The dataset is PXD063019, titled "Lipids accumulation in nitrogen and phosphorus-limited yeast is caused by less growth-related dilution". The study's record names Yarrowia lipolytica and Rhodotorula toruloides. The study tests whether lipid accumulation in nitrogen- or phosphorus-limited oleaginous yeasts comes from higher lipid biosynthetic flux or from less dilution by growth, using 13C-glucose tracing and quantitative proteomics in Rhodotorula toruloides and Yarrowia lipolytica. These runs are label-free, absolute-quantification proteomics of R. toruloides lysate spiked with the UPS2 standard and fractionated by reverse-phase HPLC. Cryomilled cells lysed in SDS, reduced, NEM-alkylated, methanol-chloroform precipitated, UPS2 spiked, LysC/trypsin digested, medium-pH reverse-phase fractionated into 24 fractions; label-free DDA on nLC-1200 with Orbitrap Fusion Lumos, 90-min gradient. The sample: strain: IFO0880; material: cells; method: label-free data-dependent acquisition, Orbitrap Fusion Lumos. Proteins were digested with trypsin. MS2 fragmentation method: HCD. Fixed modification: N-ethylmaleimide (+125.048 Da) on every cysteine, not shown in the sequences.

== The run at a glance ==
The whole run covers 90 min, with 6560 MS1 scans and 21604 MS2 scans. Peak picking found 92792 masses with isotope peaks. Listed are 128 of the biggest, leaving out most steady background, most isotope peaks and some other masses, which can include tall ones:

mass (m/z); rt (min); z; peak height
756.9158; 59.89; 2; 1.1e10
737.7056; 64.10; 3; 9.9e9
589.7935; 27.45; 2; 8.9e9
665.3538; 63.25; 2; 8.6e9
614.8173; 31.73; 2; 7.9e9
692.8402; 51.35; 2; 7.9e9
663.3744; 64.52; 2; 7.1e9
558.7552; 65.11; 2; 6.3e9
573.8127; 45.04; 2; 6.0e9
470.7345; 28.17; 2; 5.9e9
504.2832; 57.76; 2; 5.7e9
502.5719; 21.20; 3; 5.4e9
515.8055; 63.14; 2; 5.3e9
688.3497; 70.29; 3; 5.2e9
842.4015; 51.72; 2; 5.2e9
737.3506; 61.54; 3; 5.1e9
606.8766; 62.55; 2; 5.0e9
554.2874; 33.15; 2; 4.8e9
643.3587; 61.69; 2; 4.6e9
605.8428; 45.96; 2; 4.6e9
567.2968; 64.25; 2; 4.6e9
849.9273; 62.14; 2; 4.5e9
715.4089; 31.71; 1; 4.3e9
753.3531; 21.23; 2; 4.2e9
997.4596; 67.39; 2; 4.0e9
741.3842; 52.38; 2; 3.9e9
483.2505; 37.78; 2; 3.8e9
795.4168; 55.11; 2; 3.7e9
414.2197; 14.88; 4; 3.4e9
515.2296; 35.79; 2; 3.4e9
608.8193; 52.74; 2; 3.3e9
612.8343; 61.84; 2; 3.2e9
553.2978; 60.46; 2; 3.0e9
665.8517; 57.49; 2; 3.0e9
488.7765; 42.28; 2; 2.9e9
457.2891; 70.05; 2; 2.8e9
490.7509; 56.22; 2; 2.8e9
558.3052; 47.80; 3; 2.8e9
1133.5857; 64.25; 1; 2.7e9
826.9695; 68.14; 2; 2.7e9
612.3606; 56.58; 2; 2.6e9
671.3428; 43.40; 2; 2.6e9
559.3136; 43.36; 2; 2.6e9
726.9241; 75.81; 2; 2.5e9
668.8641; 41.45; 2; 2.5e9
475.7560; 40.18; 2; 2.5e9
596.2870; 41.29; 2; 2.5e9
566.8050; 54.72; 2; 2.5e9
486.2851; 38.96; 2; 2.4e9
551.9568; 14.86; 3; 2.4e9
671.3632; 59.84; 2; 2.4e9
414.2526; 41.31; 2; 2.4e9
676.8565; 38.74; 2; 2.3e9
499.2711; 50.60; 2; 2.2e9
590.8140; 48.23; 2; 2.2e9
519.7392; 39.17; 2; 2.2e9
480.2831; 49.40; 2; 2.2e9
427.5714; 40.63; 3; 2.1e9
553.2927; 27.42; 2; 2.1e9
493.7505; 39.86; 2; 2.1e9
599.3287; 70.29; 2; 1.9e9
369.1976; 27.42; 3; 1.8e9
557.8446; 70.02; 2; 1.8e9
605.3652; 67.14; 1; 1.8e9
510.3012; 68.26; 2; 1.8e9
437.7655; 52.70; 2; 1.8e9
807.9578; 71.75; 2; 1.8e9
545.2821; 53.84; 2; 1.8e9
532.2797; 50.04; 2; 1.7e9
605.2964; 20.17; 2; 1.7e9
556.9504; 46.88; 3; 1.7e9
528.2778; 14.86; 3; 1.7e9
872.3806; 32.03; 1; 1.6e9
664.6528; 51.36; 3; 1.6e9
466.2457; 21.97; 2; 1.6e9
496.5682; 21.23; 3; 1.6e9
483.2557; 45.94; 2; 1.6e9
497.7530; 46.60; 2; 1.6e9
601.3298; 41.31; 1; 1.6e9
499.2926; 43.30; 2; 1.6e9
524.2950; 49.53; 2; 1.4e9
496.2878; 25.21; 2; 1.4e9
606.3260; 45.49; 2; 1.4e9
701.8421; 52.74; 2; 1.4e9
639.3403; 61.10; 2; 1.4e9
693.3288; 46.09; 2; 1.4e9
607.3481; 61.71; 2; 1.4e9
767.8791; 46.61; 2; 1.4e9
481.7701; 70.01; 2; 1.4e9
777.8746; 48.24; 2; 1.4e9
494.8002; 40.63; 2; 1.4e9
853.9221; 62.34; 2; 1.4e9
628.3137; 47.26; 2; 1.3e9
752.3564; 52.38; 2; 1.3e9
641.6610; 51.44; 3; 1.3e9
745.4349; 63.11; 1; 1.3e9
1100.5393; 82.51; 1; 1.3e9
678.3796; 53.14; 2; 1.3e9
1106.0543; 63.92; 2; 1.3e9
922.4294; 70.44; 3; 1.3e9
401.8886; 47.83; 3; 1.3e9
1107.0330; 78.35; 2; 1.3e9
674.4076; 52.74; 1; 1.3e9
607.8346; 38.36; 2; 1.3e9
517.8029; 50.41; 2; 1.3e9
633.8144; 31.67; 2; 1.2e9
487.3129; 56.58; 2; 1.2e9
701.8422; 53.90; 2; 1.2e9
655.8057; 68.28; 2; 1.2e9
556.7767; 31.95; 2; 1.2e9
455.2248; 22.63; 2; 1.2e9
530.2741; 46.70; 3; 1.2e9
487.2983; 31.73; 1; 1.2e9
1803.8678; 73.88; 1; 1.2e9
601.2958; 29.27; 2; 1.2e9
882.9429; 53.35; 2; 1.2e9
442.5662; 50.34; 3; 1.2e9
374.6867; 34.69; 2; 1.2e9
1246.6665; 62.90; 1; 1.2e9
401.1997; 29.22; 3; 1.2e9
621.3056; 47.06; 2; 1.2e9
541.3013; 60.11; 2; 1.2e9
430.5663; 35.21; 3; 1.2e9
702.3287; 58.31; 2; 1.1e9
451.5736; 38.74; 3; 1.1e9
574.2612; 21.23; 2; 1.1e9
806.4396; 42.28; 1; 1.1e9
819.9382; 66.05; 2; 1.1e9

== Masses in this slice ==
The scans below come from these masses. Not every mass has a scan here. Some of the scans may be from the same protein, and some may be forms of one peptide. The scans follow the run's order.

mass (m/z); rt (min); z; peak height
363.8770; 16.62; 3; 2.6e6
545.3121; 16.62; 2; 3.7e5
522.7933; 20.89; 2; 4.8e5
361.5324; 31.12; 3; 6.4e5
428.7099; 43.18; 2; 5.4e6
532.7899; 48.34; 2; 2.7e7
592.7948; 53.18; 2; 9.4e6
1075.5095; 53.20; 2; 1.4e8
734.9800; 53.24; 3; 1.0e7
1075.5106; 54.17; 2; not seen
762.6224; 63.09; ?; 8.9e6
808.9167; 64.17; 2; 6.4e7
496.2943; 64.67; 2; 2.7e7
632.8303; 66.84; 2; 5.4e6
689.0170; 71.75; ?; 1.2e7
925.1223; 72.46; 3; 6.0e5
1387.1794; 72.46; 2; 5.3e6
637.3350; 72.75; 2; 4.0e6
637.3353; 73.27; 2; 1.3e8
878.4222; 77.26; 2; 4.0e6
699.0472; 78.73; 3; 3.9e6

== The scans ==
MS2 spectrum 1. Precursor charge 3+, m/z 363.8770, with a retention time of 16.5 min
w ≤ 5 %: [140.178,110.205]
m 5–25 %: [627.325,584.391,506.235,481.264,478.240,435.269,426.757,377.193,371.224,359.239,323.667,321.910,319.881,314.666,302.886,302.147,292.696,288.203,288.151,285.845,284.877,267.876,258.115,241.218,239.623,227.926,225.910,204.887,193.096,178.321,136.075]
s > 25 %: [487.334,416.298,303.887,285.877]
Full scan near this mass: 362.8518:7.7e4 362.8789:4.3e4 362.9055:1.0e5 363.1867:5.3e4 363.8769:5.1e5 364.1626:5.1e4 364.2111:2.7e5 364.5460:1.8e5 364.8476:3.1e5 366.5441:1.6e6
Putative IDs:
- GYREPALRK	0.85
- another sequence or form	0.15
Peak annotations:
ion	m/z
immonium Y	136.075
a(2)	193.096
y(5)^2	292.696
b(5)^2	302.147
b(3)	377.193
y(3)	416.298
y(7)-17^2	426.757
y(7)^2	435.269
a(4)	478.240
y(4)	487.334
b(4)	506.235
y(5)	584.391

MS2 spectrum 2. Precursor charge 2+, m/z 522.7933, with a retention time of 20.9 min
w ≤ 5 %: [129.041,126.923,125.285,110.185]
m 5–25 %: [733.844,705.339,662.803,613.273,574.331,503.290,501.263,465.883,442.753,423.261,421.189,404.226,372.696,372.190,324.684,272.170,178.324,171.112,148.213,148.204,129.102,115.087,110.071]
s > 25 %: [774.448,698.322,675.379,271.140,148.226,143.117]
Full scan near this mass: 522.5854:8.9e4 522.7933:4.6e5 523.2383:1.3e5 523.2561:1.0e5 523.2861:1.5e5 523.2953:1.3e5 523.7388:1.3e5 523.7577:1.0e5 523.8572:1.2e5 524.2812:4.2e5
Putative IDs:
- AAQVTAVQTR	0.99
Peak annotations:
ion	m/z
a(2)	115.087
b(3)	271.140
y(3)	404.226
y(8)-18^2	442.753
y(4)	503.290
y(5)	574.331
y(6)	675.379
y(7)	774.448

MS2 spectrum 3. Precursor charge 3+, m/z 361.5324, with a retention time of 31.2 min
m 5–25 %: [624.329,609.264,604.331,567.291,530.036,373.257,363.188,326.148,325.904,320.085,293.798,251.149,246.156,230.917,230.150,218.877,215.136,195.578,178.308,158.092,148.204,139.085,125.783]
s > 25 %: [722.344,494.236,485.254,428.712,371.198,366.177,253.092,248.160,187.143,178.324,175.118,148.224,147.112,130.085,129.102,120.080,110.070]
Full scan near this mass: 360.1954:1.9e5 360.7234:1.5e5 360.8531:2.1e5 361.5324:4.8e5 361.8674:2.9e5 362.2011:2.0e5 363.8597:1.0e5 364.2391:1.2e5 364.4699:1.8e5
Putative IDs: unassigned

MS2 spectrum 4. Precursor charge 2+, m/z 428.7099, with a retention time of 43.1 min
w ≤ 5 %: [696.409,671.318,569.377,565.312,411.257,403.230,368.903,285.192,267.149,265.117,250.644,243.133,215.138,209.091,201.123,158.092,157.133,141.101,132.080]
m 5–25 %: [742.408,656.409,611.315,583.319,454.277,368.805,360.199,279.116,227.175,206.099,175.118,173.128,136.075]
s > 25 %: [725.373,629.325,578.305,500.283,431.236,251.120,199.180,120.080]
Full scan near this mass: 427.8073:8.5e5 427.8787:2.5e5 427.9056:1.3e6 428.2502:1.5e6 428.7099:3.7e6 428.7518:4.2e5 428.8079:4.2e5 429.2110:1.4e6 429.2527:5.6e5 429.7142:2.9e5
Putative IDs:
- MFFAQGR	0.99
Peak annotations:
ion	m/z
immonium F	120.080
y(1)-17	158.092
y(1)	175.118
a(2)	251.120
b(2)	279.116
y(3)	360.199
y(4)	431.236
y(5)	578.305
y(6)	725.373

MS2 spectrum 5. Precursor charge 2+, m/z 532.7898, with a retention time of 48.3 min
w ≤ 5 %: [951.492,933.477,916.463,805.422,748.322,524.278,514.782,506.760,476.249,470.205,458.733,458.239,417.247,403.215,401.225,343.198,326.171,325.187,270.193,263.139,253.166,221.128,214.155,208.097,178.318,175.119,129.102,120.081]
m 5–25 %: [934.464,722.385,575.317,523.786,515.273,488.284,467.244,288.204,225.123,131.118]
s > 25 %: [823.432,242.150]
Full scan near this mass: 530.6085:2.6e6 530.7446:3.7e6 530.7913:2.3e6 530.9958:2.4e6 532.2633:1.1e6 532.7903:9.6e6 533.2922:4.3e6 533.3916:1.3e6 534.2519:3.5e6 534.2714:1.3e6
Putative IDs:
- LQTFSAELR	0.99
Peak annotations:
ion	m/z
immonium F	120.081
y(1)	175.119
a(2)	214.155
b(2)-17	225.123
b(2)	242.150
y(2)-18	270.193
y(2)	288.204
b(3)-18	325.187
b(3)-17	326.171
b(3)	343.198
y(7)-18^2	403.215
y(3)	417.247
y(8)-18^2	467.244
y(8)^2	476.249
y(4)	488.284
precursor-18^2	523.786
precursor-17^2	524.278
y(5)	575.317
y(6)	722.385
y(7)-18	805.422
y(7)	823.432
y(8)-18	933.477
y(8)-17	934.464
y(8)	951.492

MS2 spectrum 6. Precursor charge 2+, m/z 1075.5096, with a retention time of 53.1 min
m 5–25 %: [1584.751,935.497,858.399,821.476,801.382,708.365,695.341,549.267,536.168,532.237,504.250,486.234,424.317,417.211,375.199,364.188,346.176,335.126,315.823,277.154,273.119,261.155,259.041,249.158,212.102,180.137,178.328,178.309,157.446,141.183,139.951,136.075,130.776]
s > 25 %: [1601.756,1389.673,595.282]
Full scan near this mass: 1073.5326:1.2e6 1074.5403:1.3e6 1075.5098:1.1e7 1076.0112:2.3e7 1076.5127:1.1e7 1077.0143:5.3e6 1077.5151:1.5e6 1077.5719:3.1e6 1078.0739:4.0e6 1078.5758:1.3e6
Putative IDs:
- YLSANPDPNNENLIGYNNK	0.99
Peak annotations:
ion	m/z
immonium Y	136.075
int. NP	212.102
a(2)	249.158
y(2)	261.155
int. SAN	273.119
b(2)	277.154
b(3)-18	346.176
b(3)	364.188
y(3)	375.199
b(4)-18	417.211
b(5)-17	532.237
b(5)	549.267
y(5)	595.282
y(12)^2	695.341
y(6)	708.365
y(14)^2	801.382
b(8)	858.399
y(8)	935.497
y(12)	1389.673
y(14)	1601.756

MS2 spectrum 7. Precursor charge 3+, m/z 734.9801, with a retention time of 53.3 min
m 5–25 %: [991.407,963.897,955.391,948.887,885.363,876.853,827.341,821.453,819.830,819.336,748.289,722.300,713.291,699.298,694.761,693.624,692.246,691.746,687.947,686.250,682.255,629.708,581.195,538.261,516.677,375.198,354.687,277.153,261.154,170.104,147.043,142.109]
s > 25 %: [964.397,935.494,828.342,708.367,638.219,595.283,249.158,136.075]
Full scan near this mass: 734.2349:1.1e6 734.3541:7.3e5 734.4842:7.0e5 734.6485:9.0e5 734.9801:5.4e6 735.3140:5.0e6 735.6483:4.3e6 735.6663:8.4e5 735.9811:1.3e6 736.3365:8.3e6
Putative IDs:
- YLSANPDPNNENLIGYNNK and an iron(III) ion in place of three protons (+52.911 Da), position not fixed by the fragments	0.40
- another sequence or form	0.60
Peak annotations:
ion	m/z
immonium Y	136.075
a(2)	249.158
y(2)	261.154
b(2)	277.153
y(6)^2	354.687
y(3)	375.198
y(4)	538.261
y(5)	595.283
y(6)	708.367
y(7)	821.453
y(8)	935.494
y(17)^2	963.897

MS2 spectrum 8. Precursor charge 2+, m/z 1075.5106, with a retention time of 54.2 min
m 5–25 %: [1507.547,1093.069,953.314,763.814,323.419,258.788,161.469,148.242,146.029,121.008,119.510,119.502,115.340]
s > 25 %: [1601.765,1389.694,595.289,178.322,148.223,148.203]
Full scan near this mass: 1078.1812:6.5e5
Same precursor as scan 6. Shared peaks include that scan's y(5), y(12) and y(14).
Putative IDs:
- YLSANPDPNNENLIGYNNK	0.60
- another sequence or form	0.40
Peak annotations:
ion	m/z
y(5)	595.289
y(12)	1389.694
y(14)	1601.765

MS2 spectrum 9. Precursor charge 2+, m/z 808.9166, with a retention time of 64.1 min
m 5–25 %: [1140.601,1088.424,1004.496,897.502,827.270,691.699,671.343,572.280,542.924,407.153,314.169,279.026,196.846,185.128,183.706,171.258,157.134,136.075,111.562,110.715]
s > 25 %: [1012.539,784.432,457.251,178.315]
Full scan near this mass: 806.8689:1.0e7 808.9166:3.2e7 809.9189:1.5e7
Putative IDs:
- LAEYQDILVDPANR	0.99
Peak annotations:
ion	m/z
immonium Y	136.075
a(2)	157.134
b(2)	185.128
b(3)	314.169
int. YQD	407.153
y(4)	457.251
y(5)	572.280
y(6)	671.343
y(7)	784.432
y(8)	897.502
y(9)	1012.539
y(10)	1140.601

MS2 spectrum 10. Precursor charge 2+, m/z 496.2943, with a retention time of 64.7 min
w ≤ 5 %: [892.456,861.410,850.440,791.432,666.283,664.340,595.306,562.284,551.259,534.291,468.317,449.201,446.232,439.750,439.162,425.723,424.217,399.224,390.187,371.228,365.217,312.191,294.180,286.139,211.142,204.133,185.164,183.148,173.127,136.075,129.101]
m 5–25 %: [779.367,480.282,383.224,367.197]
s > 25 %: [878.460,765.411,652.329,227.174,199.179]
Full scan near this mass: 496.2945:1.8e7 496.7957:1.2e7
Putative IDs:
- LLLGDIYGK	0.99
Peak annotations:
ion	m/z
y(1)-18	129.101
immonium Y	136.075
a(2)	199.179
y(2)	204.133
b(2)	227.174
int. LGD	286.139
y(3)	367.197
int. LLGD	399.224
y(8)^2	439.750
int. GDIY	449.201
y(4)	480.282
y(5)	595.306
y(6)	652.329
y(7)	765.411

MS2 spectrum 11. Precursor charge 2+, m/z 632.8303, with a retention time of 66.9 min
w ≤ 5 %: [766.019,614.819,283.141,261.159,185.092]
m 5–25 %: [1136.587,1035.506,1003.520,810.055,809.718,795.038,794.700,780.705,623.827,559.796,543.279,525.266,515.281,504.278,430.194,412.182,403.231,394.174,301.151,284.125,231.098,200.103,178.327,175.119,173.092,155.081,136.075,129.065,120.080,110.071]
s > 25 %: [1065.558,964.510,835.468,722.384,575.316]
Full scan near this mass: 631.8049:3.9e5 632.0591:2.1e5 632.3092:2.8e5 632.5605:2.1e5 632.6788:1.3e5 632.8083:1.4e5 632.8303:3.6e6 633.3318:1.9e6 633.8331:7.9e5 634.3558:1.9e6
Putative IDs:
- GAATEIFATIDR	0.99
Peak annotations:
ion	m/z
immonium F	120.080
b(2)	129.065
int. AT-18	155.081
int. AT	173.092
y(1)	175.119
b(3)	200.103
int. TE	231.098
int. IF	261.159
b(4)-18	283.141
b(4)	301.151
y(3)	403.231
b(5)-18	412.182
b(5)	430.194
y(4)	504.278
a(6)	515.281
b(6)-18	525.266
b(6)	543.279
y(10)-18^2	559.796
y(5)	575.316
precursor-18^2	623.827
y(6)	722.384
y(7)	835.468
y(8)	964.510
y(9)	1065.558
y(10)	1136.587

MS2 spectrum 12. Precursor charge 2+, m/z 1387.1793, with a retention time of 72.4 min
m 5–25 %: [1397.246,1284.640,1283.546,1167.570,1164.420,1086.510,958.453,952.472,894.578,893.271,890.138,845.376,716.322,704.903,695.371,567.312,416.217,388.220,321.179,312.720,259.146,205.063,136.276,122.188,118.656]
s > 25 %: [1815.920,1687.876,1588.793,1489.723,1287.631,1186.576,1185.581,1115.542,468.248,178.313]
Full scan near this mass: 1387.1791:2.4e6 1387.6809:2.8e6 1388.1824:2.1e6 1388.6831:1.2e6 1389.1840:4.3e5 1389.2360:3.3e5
Putative IDs:
- TTNVQGDEIQVVTTTAYEQQVFSSK	0.99
Peak annotations:
ion	m/z
y(3)	321.179
a(4)	388.220
b(4)	416.217
y(4)	468.248
y(5)	567.312
y(6)	695.371
b(7)	716.322
b(8)	845.376
y(8)	952.472
b(9)	958.453
b(10)	1086.510
y(9)	1115.542
b(11)-18	1167.570
b(11)	1185.581
y(10)	1186.576
b(12)	1284.640
y(11)	1287.631
y(13)	1489.723
y(14)	1588.793
y(15)	1687.876
y(16)	1815.920

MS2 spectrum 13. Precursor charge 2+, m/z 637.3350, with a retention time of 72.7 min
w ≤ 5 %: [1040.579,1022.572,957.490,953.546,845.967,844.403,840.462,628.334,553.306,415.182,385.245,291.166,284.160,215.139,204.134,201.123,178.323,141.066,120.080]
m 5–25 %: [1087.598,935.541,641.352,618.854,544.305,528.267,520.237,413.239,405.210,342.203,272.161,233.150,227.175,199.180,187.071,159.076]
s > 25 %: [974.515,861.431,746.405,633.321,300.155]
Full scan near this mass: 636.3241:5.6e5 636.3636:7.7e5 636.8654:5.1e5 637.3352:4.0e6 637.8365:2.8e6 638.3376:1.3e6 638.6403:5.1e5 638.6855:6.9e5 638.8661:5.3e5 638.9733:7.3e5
Putative IDs:
- GEILDILDNSGK	0.99
Peak annotations:
ion	m/z
a(2)	159.076
b(2)	187.071
int. IL-28	199.180
y(2)	204.134
int. IL	227.175
a(3)	272.161
y(3)	291.166
b(3)	300.155
int. ILD	342.203
a(4)	385.245
y(4)	405.210
b(4)	413.239
y(5)	520.237
b(5)	528.267
y(10)^2	544.305
precursor-18^2	628.334
y(6)	633.321
b(6)	641.352
y(7)	746.405
y(8)-17	844.403
y(8)	861.431
y(9)-17	957.490
y(9)	974.515
y(10)	1087.598

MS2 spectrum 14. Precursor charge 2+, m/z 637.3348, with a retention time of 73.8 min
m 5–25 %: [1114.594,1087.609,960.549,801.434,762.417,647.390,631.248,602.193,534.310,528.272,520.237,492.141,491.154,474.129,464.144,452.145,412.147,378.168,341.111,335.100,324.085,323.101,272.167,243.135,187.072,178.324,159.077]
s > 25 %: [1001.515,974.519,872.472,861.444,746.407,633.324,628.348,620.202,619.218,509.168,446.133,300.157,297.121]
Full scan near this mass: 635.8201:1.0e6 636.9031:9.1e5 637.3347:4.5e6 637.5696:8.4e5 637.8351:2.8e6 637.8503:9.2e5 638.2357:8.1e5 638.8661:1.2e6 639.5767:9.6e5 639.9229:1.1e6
The same precursor as scan 13. Shared peaks include scan 13's b(3), b(5), y(5), y(6), y(7), y(8), y(9) and y(10).
Putative IDs:
- GEILDILDNSGK	0.99
Peak annotations:
ion	m/z
a(2)	159.077
b(2)	187.072
a(3)	272.167
b(3)	300.157
y(5)	520.237
b(5)	528.272
y(6)	633.324
y(7)	746.407
y(8)	861.444
y(9)	974.519
y(10)	1087.609
Probably co-isolated: SALEACTALLR, charge 2, m/z 636.83; its peaks: y(6) 801.434, y(7) 872.472, y(8) 1001.515, y(9) 1114.594

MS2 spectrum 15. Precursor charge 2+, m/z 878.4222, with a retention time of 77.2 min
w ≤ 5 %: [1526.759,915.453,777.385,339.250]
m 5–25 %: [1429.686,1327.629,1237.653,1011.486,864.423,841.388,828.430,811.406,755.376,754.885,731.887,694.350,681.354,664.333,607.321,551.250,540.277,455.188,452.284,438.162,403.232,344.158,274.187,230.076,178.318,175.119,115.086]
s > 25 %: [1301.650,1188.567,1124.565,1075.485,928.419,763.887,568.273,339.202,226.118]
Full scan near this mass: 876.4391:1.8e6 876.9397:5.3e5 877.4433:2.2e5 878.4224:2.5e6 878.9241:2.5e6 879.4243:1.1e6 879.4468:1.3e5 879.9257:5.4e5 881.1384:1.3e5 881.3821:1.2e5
Putative IDs:
- DNPQLLFSM[Oxidation]SGFEVR	0.99
Peak annotations:
ion	m/z
y(1)	175.119
int. PQ	226.118
b(2)	230.076
y(2)	274.187
int. PQL	339.202
y(3)	403.232
b(4)-17	438.162
int. PQLL	452.284
b(4)	455.188
a(5)	540.277
b(5)-17	551.250
b(5)	568.273
y(5)	607.321
b(6)-17	664.333
b(6)	681.354
y(6)	694.350
y(13)-64^2	731.887
y(13)-18^2	754.885
y(13)-17^2	755.376
y(13)^2	763.887
y(7)-64	777.385
b(7)-17	811.406
b(7)	828.430
y(7)	841.388
y(8)-64	864.423
b(8)	915.453
y(8)	928.419
y(9)-64	1011.486
y(9)	1075.485
y(10)-64	1124.565
y(10)	1188.567
y(11)-64	1237.653
y(11)	1301.650
y(13)	1526.759

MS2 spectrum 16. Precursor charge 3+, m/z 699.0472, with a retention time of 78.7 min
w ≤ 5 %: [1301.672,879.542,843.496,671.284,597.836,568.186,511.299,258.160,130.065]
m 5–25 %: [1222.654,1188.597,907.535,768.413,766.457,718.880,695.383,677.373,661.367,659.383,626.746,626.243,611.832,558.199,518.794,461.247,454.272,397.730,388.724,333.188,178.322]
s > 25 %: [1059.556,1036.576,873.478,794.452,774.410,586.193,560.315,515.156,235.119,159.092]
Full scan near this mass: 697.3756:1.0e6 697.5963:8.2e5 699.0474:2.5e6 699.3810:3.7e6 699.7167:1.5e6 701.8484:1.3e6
Putative IDs:
- VRPASPSVIEWVDVVQSAR	0.99
Peak annotations:
ion	m/z
immonium W	159.092
y(3)	333.188
b(8)-18^2	388.724
b(8)^2	397.730
b(9)^2	454.272
y(4)	461.247
b(5)	511.299
b(10)^2	518.794
y(5)	560.315
b(11)^2	611.832
y(6)	659.383
b(12)^2	661.367
b(7)-18	677.373
b(7)	695.383
b(13)^2	718.880
a(8)	766.457
b(14)^2	768.413
y(7)	774.410
b(8)	794.452
y(8)	873.478
a(9)	879.542
b(9)	907.535
b(10)	1036.576
y(9)	1059.556
y(10)	1188.597
b(11)	1222.654

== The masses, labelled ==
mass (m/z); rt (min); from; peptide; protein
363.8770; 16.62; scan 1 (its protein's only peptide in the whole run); GYREPALRK; BY PROTMAP: gi|342319478|gb|EGU11426.1| Proteophosphoglycan ppg4 [Rhodotorula glutinis ATCC 204091] (A0A0K3CN67) (rests on one peptide)
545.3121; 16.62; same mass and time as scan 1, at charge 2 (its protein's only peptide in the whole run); GYREPALRK; BY PROTMAP: gi|342319478|gb|EGU11426.1| Proteophosphoglycan ppg4 [Rhodotorula glutinis ATCC 204091] (A0A0K3CN67) (rests on one peptide)
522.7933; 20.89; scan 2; AAQVTAVQTR; PROCN (NUC071) domain-domain containing protein (A0A2T0A6H1)
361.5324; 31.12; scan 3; no label; -
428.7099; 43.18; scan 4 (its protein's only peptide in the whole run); MFFAQGR; CENP-C homolog (A0A0K3CGB9) (rests on one peptide)
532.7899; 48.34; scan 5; LQTFSAELR; BY PROTMAP: gi|472584894|gb|EMS22469.1| ATP-binding cassette, subfamily B (MDR/TAP), member 1 [Rhodosporidium toruloides NP11] gi|647400971|emb|CDR46869.1| RHTO0S13e02740g1_1 [Rhodosporidium torulo... (A0A0K3CVY7)
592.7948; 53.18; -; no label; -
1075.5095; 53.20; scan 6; YLSANPDPNNENLIGYNNK; PROCN (NUC071) domain-domain containing protein (A0A2T0A6H1)
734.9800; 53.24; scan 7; YLSANPDPNNENLIGYNNK with an iron(III) ion in place of three protons (+52.911 Da); the site is not settled (only a guess); PROCN (NUC071) domain-domain containing protein (A0A2T0A6H1), if the peptide is right
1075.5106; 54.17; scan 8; YLSANPDPNNENLIGYNNK (uncertain); PROCN (NUC071) domain-domain containing protein (A0A2T0A6H1), if the peptide is right
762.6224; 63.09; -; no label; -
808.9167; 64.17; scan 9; LAEYQDILVDPANR; DNA damage-binding protein 1 (A0A2S9ZYH5)
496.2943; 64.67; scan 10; LLLGDIYGK; DNA damage-binding protein 1 (A0A2S9ZYH5)
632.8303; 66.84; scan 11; GAATEIFATIDR; BY PROTMAP: gi|472584894|gb|EMS22469.1| ATP-binding cassette, subfamily B (MDR/TAP), member 1 [Rhodosporidium toruloides NP11] gi|647400971|emb|CDR46869.1| RHTO0S13e02740g1_1 [Rhodosporidium torulo... (A0A0K3CVY7)
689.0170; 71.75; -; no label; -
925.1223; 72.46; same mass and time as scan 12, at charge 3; TTNVQGDEIQVVTTTAYEQQVFSSK; PROCN (NUC071) domain-domain containing protein (A0A2T0A6H1)
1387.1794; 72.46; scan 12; TTNVQGDEIQVVTTTAYEQQVFSSK; PROCN (NUC071) domain-domain containing protein (A0A2T0A6H1)
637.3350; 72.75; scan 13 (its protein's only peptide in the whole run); GEILDILDNSGK; SH3 domain-containing protein (A0A2T0AIV9) (rests on one peptide)
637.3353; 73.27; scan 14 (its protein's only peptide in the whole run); GEILDILDNSGK; SH3 domain-containing protein (A0A2T0AIV9) (rests on one peptide)
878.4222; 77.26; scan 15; DNPQLLFSM[Oxidation]SGFEVR; PROCN (NUC071) domain-domain containing protein (A0A2T0A6H1)
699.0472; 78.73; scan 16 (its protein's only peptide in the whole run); VRPASPSVIEWVDVVQSAR; RHTO0S18e01486g1_1 (A0A061BEU8) (rests on one peptide)

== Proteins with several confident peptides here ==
- Scans 2, 6, 12 and 15: 4 peptides of PROCN (NUC071) domain-domain containing protein (AAT19DRAFT_15176, A0A2T0A6H1). These scans cover residues 1099-1117, 1167-1181 and 2023-2057 of its 2321 residues. Scans 7 and 8 may belong here too.
- Scans 5 and 11: 2 peptides of BY PROTMAP: gi|472584894|gb|EMS22469.1| ATP-binding cassette, subfamily B (MDR/TAP), member 1 [Rhodosporidium toruloides NP11] gi|647400971|emb|CDR46869.1| RHTO0S13e02740g1_1 [Rhodosporidium torulo... (FGENESH: predicted gene_18.8, A0A0K3CVY7). These scans cover residues 525-536 and 988-996 of its 1482 residues.
- Scans 9 and 10: 2 peptides of DNA damage-binding protein 1 (AAT19DRAFT_10951, A0A2S9ZYH5). These scans cover residues 112-125 and 308-316 of its 1149 residues.